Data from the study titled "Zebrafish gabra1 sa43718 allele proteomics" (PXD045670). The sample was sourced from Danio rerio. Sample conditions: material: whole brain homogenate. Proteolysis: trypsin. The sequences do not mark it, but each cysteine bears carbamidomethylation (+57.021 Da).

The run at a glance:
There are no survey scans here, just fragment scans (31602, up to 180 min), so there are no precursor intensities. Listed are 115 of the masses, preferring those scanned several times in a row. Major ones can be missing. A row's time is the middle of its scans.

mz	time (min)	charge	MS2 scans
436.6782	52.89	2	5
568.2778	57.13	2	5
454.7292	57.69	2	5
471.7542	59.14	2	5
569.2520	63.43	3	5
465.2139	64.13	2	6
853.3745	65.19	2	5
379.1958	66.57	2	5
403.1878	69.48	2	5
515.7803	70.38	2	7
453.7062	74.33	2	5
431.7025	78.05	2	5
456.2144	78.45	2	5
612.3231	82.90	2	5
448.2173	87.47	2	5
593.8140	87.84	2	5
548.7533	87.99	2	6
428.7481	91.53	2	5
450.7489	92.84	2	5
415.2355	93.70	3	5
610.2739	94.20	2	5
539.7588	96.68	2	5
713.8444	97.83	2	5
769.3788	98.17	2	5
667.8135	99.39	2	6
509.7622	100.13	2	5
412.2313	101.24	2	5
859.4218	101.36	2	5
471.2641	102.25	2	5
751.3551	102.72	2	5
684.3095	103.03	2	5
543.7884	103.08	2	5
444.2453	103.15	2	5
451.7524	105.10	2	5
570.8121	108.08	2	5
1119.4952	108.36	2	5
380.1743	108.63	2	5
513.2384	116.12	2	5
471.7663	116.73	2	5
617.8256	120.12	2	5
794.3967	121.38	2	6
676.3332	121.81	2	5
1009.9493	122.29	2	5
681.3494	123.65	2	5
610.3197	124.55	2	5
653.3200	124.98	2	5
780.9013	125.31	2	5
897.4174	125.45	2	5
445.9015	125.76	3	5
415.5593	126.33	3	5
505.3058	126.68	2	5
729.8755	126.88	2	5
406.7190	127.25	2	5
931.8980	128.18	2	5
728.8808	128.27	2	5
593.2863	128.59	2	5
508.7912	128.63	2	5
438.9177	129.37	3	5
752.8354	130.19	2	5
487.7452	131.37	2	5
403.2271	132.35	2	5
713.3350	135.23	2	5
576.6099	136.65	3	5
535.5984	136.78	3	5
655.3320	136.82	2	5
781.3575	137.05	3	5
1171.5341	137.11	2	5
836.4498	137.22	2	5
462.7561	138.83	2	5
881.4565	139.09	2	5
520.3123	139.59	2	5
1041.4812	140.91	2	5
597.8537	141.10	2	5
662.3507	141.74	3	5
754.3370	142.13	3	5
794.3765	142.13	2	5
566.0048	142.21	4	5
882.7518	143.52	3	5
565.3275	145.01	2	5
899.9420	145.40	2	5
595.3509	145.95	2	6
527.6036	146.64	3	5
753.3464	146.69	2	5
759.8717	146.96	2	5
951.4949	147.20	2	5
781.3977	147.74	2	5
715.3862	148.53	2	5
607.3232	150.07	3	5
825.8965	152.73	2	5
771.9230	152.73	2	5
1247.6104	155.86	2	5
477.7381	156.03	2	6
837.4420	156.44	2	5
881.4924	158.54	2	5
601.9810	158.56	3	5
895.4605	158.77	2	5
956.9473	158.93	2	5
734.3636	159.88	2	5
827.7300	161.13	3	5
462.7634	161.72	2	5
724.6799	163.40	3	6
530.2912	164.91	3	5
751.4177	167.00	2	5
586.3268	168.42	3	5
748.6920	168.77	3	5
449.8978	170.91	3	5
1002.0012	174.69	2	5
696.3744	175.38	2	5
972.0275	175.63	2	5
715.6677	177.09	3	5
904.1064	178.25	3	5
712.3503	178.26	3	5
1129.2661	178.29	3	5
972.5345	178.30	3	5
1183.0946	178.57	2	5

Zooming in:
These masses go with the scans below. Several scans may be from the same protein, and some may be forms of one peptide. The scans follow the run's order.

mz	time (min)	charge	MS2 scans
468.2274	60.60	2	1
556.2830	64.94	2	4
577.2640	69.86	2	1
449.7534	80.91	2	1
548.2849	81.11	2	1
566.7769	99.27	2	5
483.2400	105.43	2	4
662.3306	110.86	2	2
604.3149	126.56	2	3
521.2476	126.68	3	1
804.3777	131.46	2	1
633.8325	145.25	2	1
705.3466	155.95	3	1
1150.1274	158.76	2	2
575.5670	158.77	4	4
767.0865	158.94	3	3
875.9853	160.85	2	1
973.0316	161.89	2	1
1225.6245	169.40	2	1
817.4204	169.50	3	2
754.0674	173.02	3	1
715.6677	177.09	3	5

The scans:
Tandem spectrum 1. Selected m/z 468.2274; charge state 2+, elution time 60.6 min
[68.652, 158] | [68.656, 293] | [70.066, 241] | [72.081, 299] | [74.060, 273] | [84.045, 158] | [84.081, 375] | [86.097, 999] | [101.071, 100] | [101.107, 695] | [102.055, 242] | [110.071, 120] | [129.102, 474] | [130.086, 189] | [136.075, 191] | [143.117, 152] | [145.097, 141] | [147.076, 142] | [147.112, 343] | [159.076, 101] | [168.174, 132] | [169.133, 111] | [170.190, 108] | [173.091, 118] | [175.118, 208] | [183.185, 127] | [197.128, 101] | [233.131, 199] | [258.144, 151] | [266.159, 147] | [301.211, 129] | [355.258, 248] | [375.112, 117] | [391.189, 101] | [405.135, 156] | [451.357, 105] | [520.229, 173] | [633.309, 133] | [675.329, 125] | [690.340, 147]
Fragment assignments: 86.10 imm(L/I); 102.06 imm(E); 175.12 y1+; 520.23 y4+; 84.05 imm(E-H2O); 690.34 y6+; 147.08 a2+; 633.31 y5+; 391.19 y3+
What it could be:
#1 SSAGLEESR (confidence 99%)
Source protein: Reticulon (rtn4b, Q4G5V0)

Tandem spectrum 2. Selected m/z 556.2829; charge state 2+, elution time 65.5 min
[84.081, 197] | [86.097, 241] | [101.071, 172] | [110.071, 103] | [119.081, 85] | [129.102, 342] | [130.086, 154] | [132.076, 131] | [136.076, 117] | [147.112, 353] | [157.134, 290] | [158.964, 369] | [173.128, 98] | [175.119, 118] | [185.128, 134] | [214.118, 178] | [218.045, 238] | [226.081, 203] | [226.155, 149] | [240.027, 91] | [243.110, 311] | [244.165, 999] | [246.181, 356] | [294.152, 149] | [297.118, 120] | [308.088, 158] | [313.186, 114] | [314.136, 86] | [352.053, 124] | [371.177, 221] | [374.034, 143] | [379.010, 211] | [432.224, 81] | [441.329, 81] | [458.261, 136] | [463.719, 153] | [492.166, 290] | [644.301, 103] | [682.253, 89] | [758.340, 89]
Fragment assignments: 246.18 y2+; 147.11 y1+; 129.10 y1-H2O+; 157.13 a2+; 86.10 imm(L/I); 84.08 imm(K-NH3); 130.09 y1-NH3+; 458.26 y4+; 185.13 b2+; 110.07 imm(H)
What it could be:
#1 AIM[+15.9949]AHNPDVK (confidence 90%)
Source protein: Ribosomal protein L4 (rpl4, Q7ZW95)

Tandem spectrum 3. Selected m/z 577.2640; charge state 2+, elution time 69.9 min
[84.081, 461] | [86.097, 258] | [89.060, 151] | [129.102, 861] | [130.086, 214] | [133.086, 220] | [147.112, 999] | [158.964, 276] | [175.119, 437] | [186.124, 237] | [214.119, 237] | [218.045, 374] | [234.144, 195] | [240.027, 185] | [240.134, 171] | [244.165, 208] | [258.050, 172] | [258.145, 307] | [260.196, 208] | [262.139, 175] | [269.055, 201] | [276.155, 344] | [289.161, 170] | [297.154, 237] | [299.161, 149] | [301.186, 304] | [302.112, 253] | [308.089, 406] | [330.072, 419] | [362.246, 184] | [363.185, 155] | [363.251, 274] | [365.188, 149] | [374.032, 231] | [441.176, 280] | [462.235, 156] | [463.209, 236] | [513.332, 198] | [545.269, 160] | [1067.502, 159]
Fragment assignments: 147.11 y1+; 129.10 y1-H2O+; 84.08 imm(K-NH3); 276.16 y2+; 258.15 b2+; 130.09 y1-NH3+; 240.13 b2-H2O+; 363.19 y3+
What it could be:
#1 KEEMMAASEK (confidence 70%)
Source protein: Solute carrier family 7 member 14 (slc7a14b, A0AC58IRS5), if the peptide is right

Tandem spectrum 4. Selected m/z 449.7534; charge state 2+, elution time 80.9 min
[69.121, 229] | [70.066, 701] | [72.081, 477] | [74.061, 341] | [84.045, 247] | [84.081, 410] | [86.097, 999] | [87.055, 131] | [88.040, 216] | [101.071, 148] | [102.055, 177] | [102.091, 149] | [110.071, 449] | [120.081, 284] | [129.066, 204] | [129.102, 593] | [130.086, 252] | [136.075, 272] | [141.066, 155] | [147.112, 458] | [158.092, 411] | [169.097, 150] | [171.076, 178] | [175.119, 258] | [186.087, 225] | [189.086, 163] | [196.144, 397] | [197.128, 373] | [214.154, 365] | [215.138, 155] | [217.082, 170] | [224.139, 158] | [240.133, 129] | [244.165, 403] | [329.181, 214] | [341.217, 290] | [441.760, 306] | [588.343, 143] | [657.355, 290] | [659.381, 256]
Fragment assignments: 86.10 imm(L/I); 70.07 imm(P); 129.10 y1-H2O+; 147.11 y1+; 158.09 a2+; 84.08 imm(K-NH3); 244.17 y2+; 74.06 imm(T); 130.09 y1-NH3+; 186.09 b2+; 87.06 a1+
What it could be:
#1 NAASPITPK (confidence 60%)
Source protein: Sideroflexin-2 isoform X1 (sfxn2, A0AC58GUY0), if the peptide is right

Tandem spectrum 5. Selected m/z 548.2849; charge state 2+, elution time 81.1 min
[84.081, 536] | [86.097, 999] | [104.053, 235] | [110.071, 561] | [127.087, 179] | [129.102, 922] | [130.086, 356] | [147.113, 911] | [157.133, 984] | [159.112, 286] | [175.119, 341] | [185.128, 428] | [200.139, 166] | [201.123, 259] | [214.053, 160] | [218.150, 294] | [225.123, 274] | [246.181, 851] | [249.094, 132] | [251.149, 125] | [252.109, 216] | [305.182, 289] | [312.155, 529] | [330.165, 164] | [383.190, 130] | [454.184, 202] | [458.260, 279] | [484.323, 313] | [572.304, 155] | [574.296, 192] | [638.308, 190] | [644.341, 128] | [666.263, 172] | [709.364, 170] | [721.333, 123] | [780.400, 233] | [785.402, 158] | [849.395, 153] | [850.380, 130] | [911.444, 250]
Compared with scan 2, this peptide measures about 16.00 Da lighter. The peaks in common include scan 2's b2+, y1+, y2+ and y4+.
Fragment assignments: 86.10 imm(L/I); 157.13 a2+; 129.10 y1-H2O+; 147.11 y1+; 246.18 y2+; 110.07 imm(H); 84.08 imm(K-NH3); 312.16 internal PDV; 185.13 b2+; 130.09 y1-NH3+; 458.26 y4+; 911.44 y8+; 104.05 imm(M); 780.40 y7+; 252.11 internal HN; 454.18 internal MAHN; 638.31 b6+; 709.36 y6+; 572.30 y5+; 850.38 b8+
What it could be:
#1 AIMAHNPDVK (confidence 99%)
Source protein: Ribosomal protein L4 (rpl4, Q7ZW95)

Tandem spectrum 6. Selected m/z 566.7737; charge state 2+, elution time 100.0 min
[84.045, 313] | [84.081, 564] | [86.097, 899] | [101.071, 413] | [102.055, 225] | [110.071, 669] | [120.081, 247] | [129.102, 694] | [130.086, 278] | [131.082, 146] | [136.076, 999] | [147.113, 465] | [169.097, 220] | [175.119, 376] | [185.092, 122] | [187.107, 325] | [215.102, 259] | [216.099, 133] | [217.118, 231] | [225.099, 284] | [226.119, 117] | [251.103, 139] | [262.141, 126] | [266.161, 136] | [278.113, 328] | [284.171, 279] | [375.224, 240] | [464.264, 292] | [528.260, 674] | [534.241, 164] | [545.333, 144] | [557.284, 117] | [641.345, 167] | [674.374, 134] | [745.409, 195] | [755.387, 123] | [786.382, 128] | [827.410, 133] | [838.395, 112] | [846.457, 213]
Fragment assignments: 136.08 imm(Y); 86.10 imm(L/I); 129.10 y1-H2O+; 528.26 y4+; 110.07 imm(H); 84.08 imm(K-NH3); 147.11 y1+; 278.11 internal YN; 187.11 a2+; 464.26 y4-CH4SO+; 284.17 y2+; 130.09 y1-NH3+; 215.10 b2+; 641.35 y5+; 266.16 y2-H2O+; 755.39 y6+
What it could be:
#1 VDYNLPM[+15.9949]HK (confidence 90%)
Source protein: Ribosomal protein L4 (rpl4, Q7ZW95)

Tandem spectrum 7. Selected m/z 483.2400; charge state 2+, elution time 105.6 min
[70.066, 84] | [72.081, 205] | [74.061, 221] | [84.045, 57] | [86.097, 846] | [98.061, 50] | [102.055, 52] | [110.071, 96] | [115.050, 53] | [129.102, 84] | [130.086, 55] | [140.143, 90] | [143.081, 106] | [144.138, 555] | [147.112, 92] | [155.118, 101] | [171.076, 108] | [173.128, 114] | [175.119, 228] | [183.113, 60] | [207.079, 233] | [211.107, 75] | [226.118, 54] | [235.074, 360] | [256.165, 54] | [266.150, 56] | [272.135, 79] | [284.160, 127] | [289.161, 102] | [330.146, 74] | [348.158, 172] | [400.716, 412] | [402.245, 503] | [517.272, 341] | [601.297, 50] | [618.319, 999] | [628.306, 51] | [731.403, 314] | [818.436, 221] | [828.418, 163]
Fragment assignments: 618.32 y5+; 86.10 imm(L/I); 402.25 y3+; 400.72 y7-H2O++; 235.07 b2+; 517.27 y4+; 731.40 y6+; 207.08 a2+; 175.12 y1+; 818.44 y7+; 74.06 imm(T); 348.16 b3+; 284.16 b3-CH4SO+; 171.08 b2-CH4SO+; 289.16 y2+; 272.14 y2-NH3+; 330.15 b3-H2O+; 601.30 y5-NH3+
What it could be:
#1 M[+15.9949]SITDLNR (confidence 99%)
Source protein: Ribosomal protein L4 (rpl4, Q7ZW95)

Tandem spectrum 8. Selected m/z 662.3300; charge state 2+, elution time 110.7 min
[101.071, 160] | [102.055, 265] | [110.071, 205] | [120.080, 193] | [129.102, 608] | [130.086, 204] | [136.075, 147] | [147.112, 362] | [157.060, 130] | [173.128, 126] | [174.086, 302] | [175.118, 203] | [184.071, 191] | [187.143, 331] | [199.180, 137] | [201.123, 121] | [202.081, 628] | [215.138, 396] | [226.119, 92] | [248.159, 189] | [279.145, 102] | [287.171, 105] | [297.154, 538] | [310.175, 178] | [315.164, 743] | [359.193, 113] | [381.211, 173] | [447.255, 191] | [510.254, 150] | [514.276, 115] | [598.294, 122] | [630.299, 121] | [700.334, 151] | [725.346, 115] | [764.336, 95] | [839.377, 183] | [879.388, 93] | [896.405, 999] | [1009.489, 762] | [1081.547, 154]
Fragment assignments: 896.41 y8+; 1009.49 y9+; 315.16 b3+; 202.08 b2+; 129.10 y1-H2O+; 297.15 b3-H2O+; 147.11 y1+; 174.09 a2+; 102.06 imm(E); 130.09 y1-NH3+; 184.07 b2-H2O+; 839.38 y7+; 310.18 y2+; 381.21 y3+; 101.07 imm(Q); 510.25 y4+; 136.08 imm(Y); 173.13 internal SI-CO; 201.12 internal SI; 725.35 y6+; 287.17 a3+; 879.39 y8-NH3+
What it could be:
#1 NSIIGNSQEAYK (confidence 99%)
Source protein: Tyrosine 3-monooxygenase/tryptophan 5-monooxygenase activation protein, beta polypeptide like (ywhabl, Q6PC82)

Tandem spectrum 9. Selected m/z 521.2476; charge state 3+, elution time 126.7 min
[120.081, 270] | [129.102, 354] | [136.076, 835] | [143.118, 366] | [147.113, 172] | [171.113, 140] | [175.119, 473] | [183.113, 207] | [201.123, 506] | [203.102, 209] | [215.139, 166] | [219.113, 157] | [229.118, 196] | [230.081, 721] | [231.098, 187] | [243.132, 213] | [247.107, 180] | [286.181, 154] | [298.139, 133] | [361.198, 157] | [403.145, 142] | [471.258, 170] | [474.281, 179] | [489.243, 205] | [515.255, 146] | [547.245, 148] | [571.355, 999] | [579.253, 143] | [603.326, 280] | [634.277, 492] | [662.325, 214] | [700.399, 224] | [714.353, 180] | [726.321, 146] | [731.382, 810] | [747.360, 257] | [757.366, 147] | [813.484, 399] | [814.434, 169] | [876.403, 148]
Fragment assignments: 634.28 y5+; 175.12 y1+; 143.12 a2+; 747.36 y6+; 876.40 y7+; 547.25 y4+; 171.11 b2+
What it could be:
#1 AVTEGDIELSNEER (confidence 90%)
Source protein: Tyrosine 3-monooxygenase/tryptophan 5-monooxygenase activation protein, beta polypeptide like (ywhabl, Q6PC82)

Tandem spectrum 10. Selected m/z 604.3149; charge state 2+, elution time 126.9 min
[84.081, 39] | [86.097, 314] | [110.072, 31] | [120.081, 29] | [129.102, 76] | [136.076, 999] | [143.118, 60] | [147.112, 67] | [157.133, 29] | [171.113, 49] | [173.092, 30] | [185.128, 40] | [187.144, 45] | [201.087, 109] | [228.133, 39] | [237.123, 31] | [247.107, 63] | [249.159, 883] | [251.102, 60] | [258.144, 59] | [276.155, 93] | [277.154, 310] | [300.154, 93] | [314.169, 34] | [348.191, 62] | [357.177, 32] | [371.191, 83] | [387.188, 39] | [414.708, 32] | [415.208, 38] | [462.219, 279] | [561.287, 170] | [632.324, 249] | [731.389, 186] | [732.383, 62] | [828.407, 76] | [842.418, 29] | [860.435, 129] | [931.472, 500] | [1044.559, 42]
Fragment assignments: 136.08 imm(Y); 249.16 a2+; 931.47 y9+; 86.10 imm(L/I); 277.15 b2+; 462.22 y4+; 632.32 y6+; 731.39 y7+; 561.29 y5+; 860.44 y8+; 201.09 internal AE; 276.16 y2+; 300.15 internal AEV; 371.19 internal AEVA; 129.10 y1-H2O+; 147.11 y1+; 348.19 b3+; 143.12 internal VA-CO; 258.14 y2-H2O+; 171.11 internal VA; 1044.56 y10+; 185.13 internal LA; 84.08 imm(K-NH3); 228.13 internal AVG; 387.19 y3-H2O+; 314.17 internal LAE; 357.18 internal AVGE; 173.09 internal AE-CO; 157.13 internal LA-CO; 842.42 y8-H2O+
What it could be:
#1 YLAEVAVGEEK (confidence 99%)
Source protein: Tyrosine 3-monooxygenase/tryptophan 5-monooxygenase activation protein, beta polypeptide like (ywhabl, Q6PC82)

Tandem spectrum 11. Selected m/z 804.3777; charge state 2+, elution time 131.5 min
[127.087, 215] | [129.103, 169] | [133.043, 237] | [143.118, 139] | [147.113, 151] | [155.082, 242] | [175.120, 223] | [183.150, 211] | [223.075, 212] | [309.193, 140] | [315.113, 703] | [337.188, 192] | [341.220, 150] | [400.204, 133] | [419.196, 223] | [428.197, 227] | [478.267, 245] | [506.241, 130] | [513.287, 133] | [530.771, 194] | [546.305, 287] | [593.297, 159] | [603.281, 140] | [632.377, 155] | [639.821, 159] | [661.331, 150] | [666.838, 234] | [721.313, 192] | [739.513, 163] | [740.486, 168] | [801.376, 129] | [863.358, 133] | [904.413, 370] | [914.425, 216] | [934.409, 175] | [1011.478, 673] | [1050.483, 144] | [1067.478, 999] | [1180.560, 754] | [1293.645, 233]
Fragment assignments: 1067.48 y9+; 1180.56 y10+; 315.11 b3+; 904.41 y8+; 546.31 y5+; 155.08 b2+; 133.04 imm(C(cam)); 1293.65 y11+; 428.20 b4+; 175.12 y1+; 127.09 a2+; 661.33 y6+; 400.20 a4+
What it could be:
#1 GPCIIYNEDNGVTR (confidence 99%)
Source protein: Ribosomal protein L4 (rpl4, Q7ZW95)

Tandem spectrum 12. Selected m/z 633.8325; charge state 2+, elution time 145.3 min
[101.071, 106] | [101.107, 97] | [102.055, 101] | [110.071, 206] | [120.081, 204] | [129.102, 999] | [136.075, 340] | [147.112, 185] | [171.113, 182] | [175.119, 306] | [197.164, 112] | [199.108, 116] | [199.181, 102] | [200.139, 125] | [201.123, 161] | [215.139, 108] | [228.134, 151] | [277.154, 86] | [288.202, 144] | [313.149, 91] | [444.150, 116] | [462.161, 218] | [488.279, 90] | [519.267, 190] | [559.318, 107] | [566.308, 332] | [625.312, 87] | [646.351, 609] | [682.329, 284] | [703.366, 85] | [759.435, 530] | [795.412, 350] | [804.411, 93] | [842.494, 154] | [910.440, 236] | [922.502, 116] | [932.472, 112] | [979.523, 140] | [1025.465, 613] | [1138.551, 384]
Fragment assignments: 1025.47 y8+; 1138.55 y9+; 795.41 y6+; 136.08 imm(Y); 175.12 y1+; 682.33 y5+; 910.44 y7+; 519.27 y4+; 101.11 a1+; 625.31 p-NH3++
What it could be:
#1 KLDDLYGTWR (confidence 90%)
Source protein: Ribosomal protein L4 (rpl4, Q7ZW95)
Probably mixed in: DGNGYISAAELR (2+, m/z 633.31): 288.20 y2+; 488.28 y4+; 559.32 y5+; 646.35 y6+; 759.44 y7+; 922.50 y8+; 979.52 y9+

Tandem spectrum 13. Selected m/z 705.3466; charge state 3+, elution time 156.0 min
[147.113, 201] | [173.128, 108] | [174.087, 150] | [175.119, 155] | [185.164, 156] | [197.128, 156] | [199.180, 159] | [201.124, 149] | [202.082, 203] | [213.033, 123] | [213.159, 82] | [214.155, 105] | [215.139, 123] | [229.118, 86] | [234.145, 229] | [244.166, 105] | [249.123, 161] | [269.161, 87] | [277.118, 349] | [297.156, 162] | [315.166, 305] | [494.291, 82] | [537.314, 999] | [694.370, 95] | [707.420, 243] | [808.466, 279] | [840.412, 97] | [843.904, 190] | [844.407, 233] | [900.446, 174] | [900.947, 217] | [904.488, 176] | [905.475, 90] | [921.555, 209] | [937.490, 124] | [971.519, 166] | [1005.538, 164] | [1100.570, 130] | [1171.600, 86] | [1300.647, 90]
Against scan 8, the neutral mass is about 790.37 Da heavier. Shared peaks include that scan's b2+, b3+ and y1+. Moved by the same mass: scan 8's y2+ to 1100.57 (y9+ here), y3+ to 1171.60 (y10+ here), y4+ to 1300.65 (y11+ here).
Fragment assignments: 315.17 b3+; 844.41 y15++ iso1; 234.15 y2+; 900.95 y16++ iso1; 202.08 b2+; 147.11 y1+; 843.90 y15++; 900.45 y16++; 297.16 b3-H2O+; 174.09 a2+; 1100.57 y9+; 937.49 y8+; 694.37 y6+; 1300.65 y11+; 1171.60 y10+
What it could be:
#1 NSIIGNSQEAYKDAFEISK (confidence 90%)
Source protein: Tyrosine 3-monooxygenase/tryptophan 5-monooxygenase activation protein, beta polypeptide like (ywhabl, Q6PC82)

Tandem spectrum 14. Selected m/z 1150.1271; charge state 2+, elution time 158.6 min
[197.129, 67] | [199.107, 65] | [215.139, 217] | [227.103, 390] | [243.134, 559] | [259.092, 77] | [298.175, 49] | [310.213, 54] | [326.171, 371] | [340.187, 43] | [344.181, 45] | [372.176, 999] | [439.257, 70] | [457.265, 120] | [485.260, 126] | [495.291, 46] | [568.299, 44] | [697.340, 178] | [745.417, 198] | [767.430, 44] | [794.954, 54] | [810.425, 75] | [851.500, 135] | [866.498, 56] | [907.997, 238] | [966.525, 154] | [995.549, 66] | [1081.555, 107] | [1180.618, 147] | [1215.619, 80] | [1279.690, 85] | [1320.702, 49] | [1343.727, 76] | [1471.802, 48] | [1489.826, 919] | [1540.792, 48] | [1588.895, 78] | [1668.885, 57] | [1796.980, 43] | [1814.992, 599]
Fragment assignments: 372.18 b3+; 1489.83 y13+; 1814.99 y16+; 243.13 b2+; 227.10 internal PE; 326.17 internal PEV; 908.00 y16++; 215.14 a2+; 745.42 y13++; 966.53 y8+; 1180.62 y10+; 851.50 y7+; 485.26 b4+; 457.27 a4+; 1081.56 y9+; 1279.69 y11+; 1588.90 y14+; 259.09 internal EE; 810.43 b7+; 439.26 internal IPEV; 197.13 internal VP; 199.11 internal PE-CO; 794.95 y14++; 310.21 internal VPL; 495.29 y4+; 344.18 a3+; 340.19 internal EIP; 1796.98 y16-H2O+
What it could be:
#1 IEEIPEVPLVVDDKVEGYKK (confidence 99%)
Source protein: Ribosomal protein L4 (rpl4, Q7ZW95)

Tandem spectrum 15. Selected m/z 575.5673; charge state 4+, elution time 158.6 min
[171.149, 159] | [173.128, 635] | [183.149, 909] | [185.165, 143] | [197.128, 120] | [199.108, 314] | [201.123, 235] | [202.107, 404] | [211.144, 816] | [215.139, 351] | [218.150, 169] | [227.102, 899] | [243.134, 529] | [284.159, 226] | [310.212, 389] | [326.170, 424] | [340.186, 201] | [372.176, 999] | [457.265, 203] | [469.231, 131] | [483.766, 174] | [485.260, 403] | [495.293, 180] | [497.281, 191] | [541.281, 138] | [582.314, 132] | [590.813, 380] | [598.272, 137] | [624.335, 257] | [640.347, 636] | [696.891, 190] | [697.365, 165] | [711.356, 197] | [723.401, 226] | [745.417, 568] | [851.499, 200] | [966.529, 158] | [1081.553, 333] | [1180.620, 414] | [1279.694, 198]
The same neutral mass as scan 14, at another charge and at about the same time. The peaks in common include that scan's b4+, y4+, y7+, y8+, y9+, y10+, y11+ and y13++.
Fragment assignments: 372.18 b3+; 183.15 internal IP-CO; 227.10 internal PE; 211.14 internal IP; 640.35 y11++; 745.42 y13++; 243.13 b2+; 326.17 internal PEV; 1180.62 y10+; 485.26 b4+; 310.21 internal VPL; 590.81 y10++; 215.14 a2+; 1081.55 y9+; 199.11 internal PE-CO; 624.34 y5+; 723.40 y6+; 457.27 a4+; 340.19 internal EIP; 851.50 y7+; 1279.69 y11+; 711.36 b6+; 497.28 y13+++; 696.89 y12++; 495.29 y4+; 483.77 y8++; 966.53 y8+; 541.28 y9++; 582.31 b5+; 469.23 internal EEIP; 197.13 internal VP
What it could be:
#1 IEEIPEVPLVVDDKVEGYKK (confidence 99%)
Source protein: Ribosomal protein L4 (rpl4, Q7ZW95)

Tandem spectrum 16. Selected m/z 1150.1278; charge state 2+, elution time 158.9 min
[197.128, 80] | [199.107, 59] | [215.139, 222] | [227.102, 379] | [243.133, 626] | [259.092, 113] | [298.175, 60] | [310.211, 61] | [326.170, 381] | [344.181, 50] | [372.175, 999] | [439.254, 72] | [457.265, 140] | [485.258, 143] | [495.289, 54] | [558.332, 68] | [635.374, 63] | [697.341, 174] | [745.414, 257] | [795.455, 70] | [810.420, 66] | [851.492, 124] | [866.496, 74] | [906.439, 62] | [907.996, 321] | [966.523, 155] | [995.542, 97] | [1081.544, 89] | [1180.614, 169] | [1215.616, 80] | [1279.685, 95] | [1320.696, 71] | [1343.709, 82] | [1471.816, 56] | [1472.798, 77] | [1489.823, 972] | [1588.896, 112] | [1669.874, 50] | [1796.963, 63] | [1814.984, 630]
Same neutral mass as scan 15, in a different charge state and at about the same time. Recurring here: that scan's b4+, y4+, y7+, y8+, y9+, y10+, y11+ and y13++.
Fragment assignments: 372.18 b3+; 1489.82 y13+; 1814.98 y16+; 243.13 b2+; 326.17 internal PEV; 227.10 internal PE; 908.00 y16++; 745.41 y13++; 215.14 a2+; 1180.61 y10+; 966.52 y8+; 485.26 b4+; 457.27 a4+; 851.49 y7+; 259.09 internal EE; 1588.90 y14+; 1279.69 y11+; 1081.54 y9+; 197.13 internal VP; 1472.80 y13-NH3+; 439.25 internal IPEV; 810.42 b7+; 635.37 internal PEVPLV; 1796.96 y16-H2O+; 310.21 internal VPL; 199.11 internal PE-CO; 1471.82 y13-H2O+; 495.29 y4+; 344.18 a3+
What it could be:
#1 IEEIPEVPLVVDDKVEGYKK (confidence 99%)
Source protein: Ribosomal protein L4 (rpl4, Q7ZW95)

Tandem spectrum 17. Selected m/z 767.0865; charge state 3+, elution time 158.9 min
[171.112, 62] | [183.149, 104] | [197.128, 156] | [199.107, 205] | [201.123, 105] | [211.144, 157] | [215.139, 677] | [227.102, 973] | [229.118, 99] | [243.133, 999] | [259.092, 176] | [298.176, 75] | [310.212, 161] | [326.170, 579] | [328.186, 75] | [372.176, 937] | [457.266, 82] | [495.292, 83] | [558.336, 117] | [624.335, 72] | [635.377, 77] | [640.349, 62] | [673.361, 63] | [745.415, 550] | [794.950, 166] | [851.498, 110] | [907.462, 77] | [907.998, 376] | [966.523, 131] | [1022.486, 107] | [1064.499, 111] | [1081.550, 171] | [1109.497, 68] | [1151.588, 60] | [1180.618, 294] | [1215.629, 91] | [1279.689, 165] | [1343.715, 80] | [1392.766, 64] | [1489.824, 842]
Same neutral mass as scan 14, at another charge and at about the same time. Recurring here: scan 14's y8+, y9+, y10+, y11+, y13+, y13++, y14++ and y16++.
Fragment assignments: 243.13 b2+; 227.10 internal PE; 372.18 b3+; 1489.82 y13+; 215.14 a2+; 326.17 internal PEV; 745.42 y13++; 908.00 y16++; 1180.62 y10+; 199.11 internal PE-CO; 259.09 internal EE; 1081.55 y9+; 794.95 y14++; 1279.69 y11+; 310.21 internal VPL; 211.14 internal IP; 197.13 internal VP; 966.52 y8+; 851.50 y7+; 201.12 internal EV-CO; 183.15 internal IP-CO; 229.12 internal EV; 495.29 y4+; 635.38 internal PEVPLV; 624.34 y5+; 1392.77 y12+; 640.35 y11++
What it could be:
#1 IEEIPEVPLVVDDKVEGYKK (confidence 99%)
Source protein: Ribosomal protein L4 (rpl4, Q7ZW95)

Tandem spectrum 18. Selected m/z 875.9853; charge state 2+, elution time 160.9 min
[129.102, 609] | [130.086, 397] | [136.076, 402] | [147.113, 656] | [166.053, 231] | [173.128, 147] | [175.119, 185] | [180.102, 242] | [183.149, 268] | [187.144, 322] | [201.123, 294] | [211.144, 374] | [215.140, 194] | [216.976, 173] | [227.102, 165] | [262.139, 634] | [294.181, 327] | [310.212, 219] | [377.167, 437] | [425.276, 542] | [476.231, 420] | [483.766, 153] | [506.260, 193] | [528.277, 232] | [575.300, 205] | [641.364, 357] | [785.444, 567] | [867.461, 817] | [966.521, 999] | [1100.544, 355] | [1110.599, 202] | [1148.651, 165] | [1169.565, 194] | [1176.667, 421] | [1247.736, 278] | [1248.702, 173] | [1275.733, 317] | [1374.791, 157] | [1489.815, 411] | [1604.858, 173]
Fragment assignments: 966.52 b8+; 867.46 b7+; 147.11 y1+; 262.14 y2+; 129.10 y1-H2O+; 785.44 y7+; 377.17 y3+; 1176.67 b10+; 476.23 y4+; 1489.82 b13+; 130.09 y1-NH3+; 211.14 internal IP; 641.36 b5+; 1275.73 b11+; 1247.74 a11+; 183.15 internal IP-CO; 528.28 b4+; 310.21 internal VPL; 575.30 y5+; 1110.60 y10+; 1604.86 b14+; 227.10 internal PE; 1374.79 b12+; 483.77 b8++
What it could be:
#1 RIEEIPEVPLVVDDK (confidence 99%)
Source protein: Ribosomal protein L4 (rpl4, Q7ZW95)

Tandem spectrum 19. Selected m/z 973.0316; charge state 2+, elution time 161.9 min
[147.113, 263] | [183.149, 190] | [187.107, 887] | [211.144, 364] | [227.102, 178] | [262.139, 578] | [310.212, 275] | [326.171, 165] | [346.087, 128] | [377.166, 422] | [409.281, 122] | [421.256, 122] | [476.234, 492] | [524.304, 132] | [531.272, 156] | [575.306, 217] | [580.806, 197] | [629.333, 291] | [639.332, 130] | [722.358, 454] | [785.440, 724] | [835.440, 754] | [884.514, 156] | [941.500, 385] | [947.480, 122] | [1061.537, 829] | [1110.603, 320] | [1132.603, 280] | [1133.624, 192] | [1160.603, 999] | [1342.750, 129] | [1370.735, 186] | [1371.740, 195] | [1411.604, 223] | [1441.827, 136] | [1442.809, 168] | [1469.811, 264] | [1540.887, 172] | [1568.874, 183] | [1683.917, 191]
Relative to scan 18, this peptide measures about 194.09 Da heavier. The peaks in common include scan 18's y1+, y2+, y3+, y4+, y5+, y7+ and y10+. Shifted by that mass, divided by the ion's charge: scan 18's b4+ to 722.36 (b6+ here), b5+ to 835.44 (b7+ here), b7+ to 1061.54 (b9+ here), b8+ to 1160.60 (b10+ here), b8++ to 580.81 (b10++ here).
Fragment assignments: 1160.60 b10+; 1061.54 b9+; 835.44 b7+; 785.44 y7+; 262.14 y2+; 476.23 y4+; 722.36 b6+; 377.17 y3+; 211.14 internal IP; 1110.60 y10+; 629.33 b11++; 1132.60 a10+; 310.21 internal VPL; 1469.81 b13+; 147.11 y1+; 575.31 y5+; 580.81 b10++; 1371.74 b12+ iso1; 1683.92 b15+; 183.15 internal IP-CO; 1370.74 b12+; 1568.87 b14+; 227.10 internal PE; 1540.89 a14+; 326.17 internal PEV; 884.51 y8+; 531.27 b9++; 524.30 internal PLVVD; 639.33 internal PLVVDD; 1342.75 a12+; 409.28 internal VPLV
What it could be:
#1 GHRIEEIPEVPLVVDDK (confidence 90%)
Source protein: Ribosomal protein L4 (rpl4, Q7ZW95)

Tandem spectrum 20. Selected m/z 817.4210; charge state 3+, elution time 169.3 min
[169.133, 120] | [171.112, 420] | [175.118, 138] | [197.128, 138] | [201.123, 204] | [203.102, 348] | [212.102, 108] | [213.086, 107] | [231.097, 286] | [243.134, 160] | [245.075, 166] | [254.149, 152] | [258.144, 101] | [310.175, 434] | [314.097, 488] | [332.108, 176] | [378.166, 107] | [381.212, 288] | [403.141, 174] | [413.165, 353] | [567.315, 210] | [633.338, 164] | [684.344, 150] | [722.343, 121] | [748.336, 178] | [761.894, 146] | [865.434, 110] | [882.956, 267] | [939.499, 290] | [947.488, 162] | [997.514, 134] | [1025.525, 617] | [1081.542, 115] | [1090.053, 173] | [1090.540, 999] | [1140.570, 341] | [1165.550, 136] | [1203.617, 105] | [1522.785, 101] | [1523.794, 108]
Fragment assignments: 1025.53 y18++; 310.18 y2+; 171.11 b2+; 1140.57 y20++; 939.50 y16++; 381.21 y3+; 882.96 y15++; 567.32 y5+; 1090.05 y19++; 254.15 b3-H2O+; 761.89 y13++; 1081.54 y19-NH3++; 1523.79 y13+ iso1; 258.14 internal SVA; 1522.79 y13+
What it could be:
#1 AVTEGDIELSNEERNLLSVAYK (confidence 90%)
Source protein: Tyrosine 3-monooxygenase/tryptophan 5-monooxygenase activation protein, beta polypeptide like (ywhabl, Q6PC82)

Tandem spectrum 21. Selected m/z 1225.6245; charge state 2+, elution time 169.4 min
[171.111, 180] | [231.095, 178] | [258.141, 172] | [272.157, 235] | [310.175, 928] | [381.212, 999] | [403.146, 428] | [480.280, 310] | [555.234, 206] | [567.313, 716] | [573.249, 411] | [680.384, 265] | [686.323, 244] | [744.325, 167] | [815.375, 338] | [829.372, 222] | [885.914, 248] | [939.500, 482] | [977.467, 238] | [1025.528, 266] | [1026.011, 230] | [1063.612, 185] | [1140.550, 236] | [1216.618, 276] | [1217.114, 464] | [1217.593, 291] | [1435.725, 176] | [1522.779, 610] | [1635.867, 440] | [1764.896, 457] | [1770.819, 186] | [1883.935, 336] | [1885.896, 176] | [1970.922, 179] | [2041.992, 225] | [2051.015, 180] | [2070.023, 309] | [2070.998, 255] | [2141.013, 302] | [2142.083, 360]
Same neutral mass as scan 20, in a different charge state and at about the same time. The peaks in common include scan 20's b2+, y2+, y3+, y5+, y13+, y16++, y18++ and y20++.
Fragment assignments: 381.21 y3+; 310.18 y2+; 567.31 y5+; 1522.78 y13+; 939.50 y16++; 1217.11 p-NH3++; 1764.90 y15+; 1635.87 y14+; 403.15 internal TEGD; 573.25 b6+; 815.38 b8+; 1883.94 b17+; 480.28 y4+; 2070.02 b19+; 1216.62 p-H2O++; 1025.53 y18++; 680.38 y6+; 885.91 b16++; 686.32 b7+; 977.47 b18-NH3++; 1140.55 y20++; 272.16 b3+; 829.37 b15++; 555.23 b6-H2O+; 1770.82 b16+; 1063.61 y9+; 171.11 b2+; 1970.92 b18+; 231.10 internal TE; 1435.73 y12+; 258.14 internal SVA
What it could be:
#1 AVTEGDIELSNEERNLLSVAYK (confidence 99%)
Source protein: Tyrosine 3-monooxygenase/tryptophan 5-monooxygenase activation protein, beta polypeptide like (ywhabl, Q6PC82)

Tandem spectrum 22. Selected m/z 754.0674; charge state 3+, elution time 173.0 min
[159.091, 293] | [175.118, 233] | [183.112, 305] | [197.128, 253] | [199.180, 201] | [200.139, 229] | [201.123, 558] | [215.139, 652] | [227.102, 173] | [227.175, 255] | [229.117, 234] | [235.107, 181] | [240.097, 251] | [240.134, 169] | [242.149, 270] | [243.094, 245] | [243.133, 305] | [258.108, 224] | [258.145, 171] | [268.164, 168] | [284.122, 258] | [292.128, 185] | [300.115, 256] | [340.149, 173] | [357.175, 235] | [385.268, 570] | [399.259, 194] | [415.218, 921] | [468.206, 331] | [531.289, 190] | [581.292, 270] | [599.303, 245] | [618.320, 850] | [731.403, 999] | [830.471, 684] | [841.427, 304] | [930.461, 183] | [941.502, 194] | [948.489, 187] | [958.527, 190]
Fragment assignments: 731.40 y6+; 618.32 y5+; 830.47 y7+; 215.14 internal IE-CO; 201.12 a2+; 468.21 b4-H2O+; 243.13 internal IE; 841.43 b7+; 581.29 b5-H2O+; 242.15 internal QL; 227.18 internal LI; 240.10 internal EQ-H2O; 599.30 b5+; 357.18 internal VEQ; 229.12 b2+; 258.11 internal EQ; 199.18 internal LI-CO; 941.50 y8-NH3+; 958.53 y8+; 531.29 y4+; 292.13 internal YQ; 340.15 b3-H2O+; 258.15 y2-NH3+
What it could be:
#1 EVEQLIELANYQVLSQQQK (confidence 90%)
Source protein: Sodium/calcium exchanger 1b isoform X1 (slc8a1b, A0AC58HNW2)

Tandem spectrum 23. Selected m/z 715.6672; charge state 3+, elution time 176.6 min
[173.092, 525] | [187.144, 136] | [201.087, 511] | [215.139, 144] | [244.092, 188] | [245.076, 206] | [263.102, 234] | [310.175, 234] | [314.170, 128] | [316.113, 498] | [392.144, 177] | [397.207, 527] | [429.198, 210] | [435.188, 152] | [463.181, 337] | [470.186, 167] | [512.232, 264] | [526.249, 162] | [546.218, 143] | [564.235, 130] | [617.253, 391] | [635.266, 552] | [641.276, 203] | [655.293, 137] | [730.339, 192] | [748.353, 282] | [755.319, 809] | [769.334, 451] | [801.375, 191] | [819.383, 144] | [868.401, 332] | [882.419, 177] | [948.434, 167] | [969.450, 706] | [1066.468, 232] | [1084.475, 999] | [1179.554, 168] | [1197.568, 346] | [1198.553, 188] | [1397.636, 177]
Fragment assignments: 1084.48 y9+; 969.45 y8+; 635.27 b6+; 397.21 y3+; 173.09 b2+; 201.09 internal EA; 316.11 internal DEA; 769.33 y6+; 617.25 b6-H2O+; 1197.57 y10+; 463.18 internal AFDE; 748.35 b7+; 263.10 internal FD; 310.18 y2+; 1066.47 y9-H2O+; 429.20 internal DEAI; 245.08 internal DE; 730.34 b7-H2O+; 801.38 b8-H2O+; 244.09 internal NE; 392.14 internal FDE; 882.42 y7+; 1397.64 y12+; 1179.55 y10-H2O+; 948.43 b9+; 526.25 y4+; 435.19 b4+; 819.38 b8+; 546.22 b5-H2O+; 655.29 y5+; 564.24 b5+; 314.17 internal EAI
What it could be:
#1 TAFDEAIAELDSLNEESYK (confidence 60%)
#2 TAFDEAIAELDTLNEDSYK (confidence 40%)
Another sequence also explains some of the peaks.
Source protein: Tyrosine 3-monooxygenase/tryptophan 5-monooxygenase activation protein, beta polypeptide like (ywhabl, Q6PC82), if the peptide is right

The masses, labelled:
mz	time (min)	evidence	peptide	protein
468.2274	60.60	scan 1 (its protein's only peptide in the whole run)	SSAGLEESR	rtn4b (rests on one peptide)
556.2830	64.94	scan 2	AIM[+15.9949]AHNPDVK	rpl4
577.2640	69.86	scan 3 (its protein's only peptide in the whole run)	KEEMMAASEK (uncertain)	slc7a14b, if the peptide is right (rests on one peptide)
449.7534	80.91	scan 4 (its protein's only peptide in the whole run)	NAASPITPK (uncertain)	sfxn2, if the peptide is right (rests on one peptide)
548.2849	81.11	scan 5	AIMAHNPDVK	rpl4
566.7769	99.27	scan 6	VDYNLPM[+15.9949]HK	rpl4
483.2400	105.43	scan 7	M[+15.9949]SITDLNR	rpl4
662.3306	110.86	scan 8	NSIIGNSQEAYK	ywhabl
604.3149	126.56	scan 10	YLAEVAVGEEK	ywhabl
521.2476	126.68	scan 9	AVTEGDIELSNEER	ywhabl
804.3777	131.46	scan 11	GPCIIYNEDNGVTR	rpl4
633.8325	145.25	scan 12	KLDDLYGTWR	rpl4
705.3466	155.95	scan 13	NSIIGNSQEAYKDAFEISK	ywhabl
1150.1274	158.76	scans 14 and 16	IEEIPEVPLVVDDKVEGYKK	rpl4
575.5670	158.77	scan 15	IEEIPEVPLVVDDKVEGYKK	rpl4
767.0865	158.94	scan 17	IEEIPEVPLVVDDKVEGYKK	rpl4
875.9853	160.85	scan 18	RIEEIPEVPLVVDDK	rpl4
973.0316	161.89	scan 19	GHRIEEIPEVPLVVDDK	rpl4
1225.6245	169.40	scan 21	AVTEGDIELSNEERNLLSVAYK	ywhabl
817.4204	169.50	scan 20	AVTEGDIELSNEERNLLSVAYK	ywhabl
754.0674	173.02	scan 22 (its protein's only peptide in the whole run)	EVEQLIELANYQVLSQQQK	slc8a1b (rests on one peptide)
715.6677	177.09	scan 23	TAFDEAIAELDSLNEESYK (uncertain)	ywhabl, if the peptide is right

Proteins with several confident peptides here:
- Scans 2, 5, 6, 7, 11, 12, 14, 15, 16, 17, 18 and 19: 8 peptides of Ribosomal protein L4 (rpl4, Q7ZW95). These scans cover residues 141-163, 206-219, 259-268, 275-291 and 339-348 of its 375 residues.
- Scans 8, 9, 10, 13, 20 and 21: 5 peptides of Tyrosine 3-monooxygenase/tryptophan 5-monooxygenase activation protein, beta polypeptide like (ywhabl, Q6PC82). These scans cover residues 28-49 and 128-157 of its 245 residues. Scan 23 may belong here too.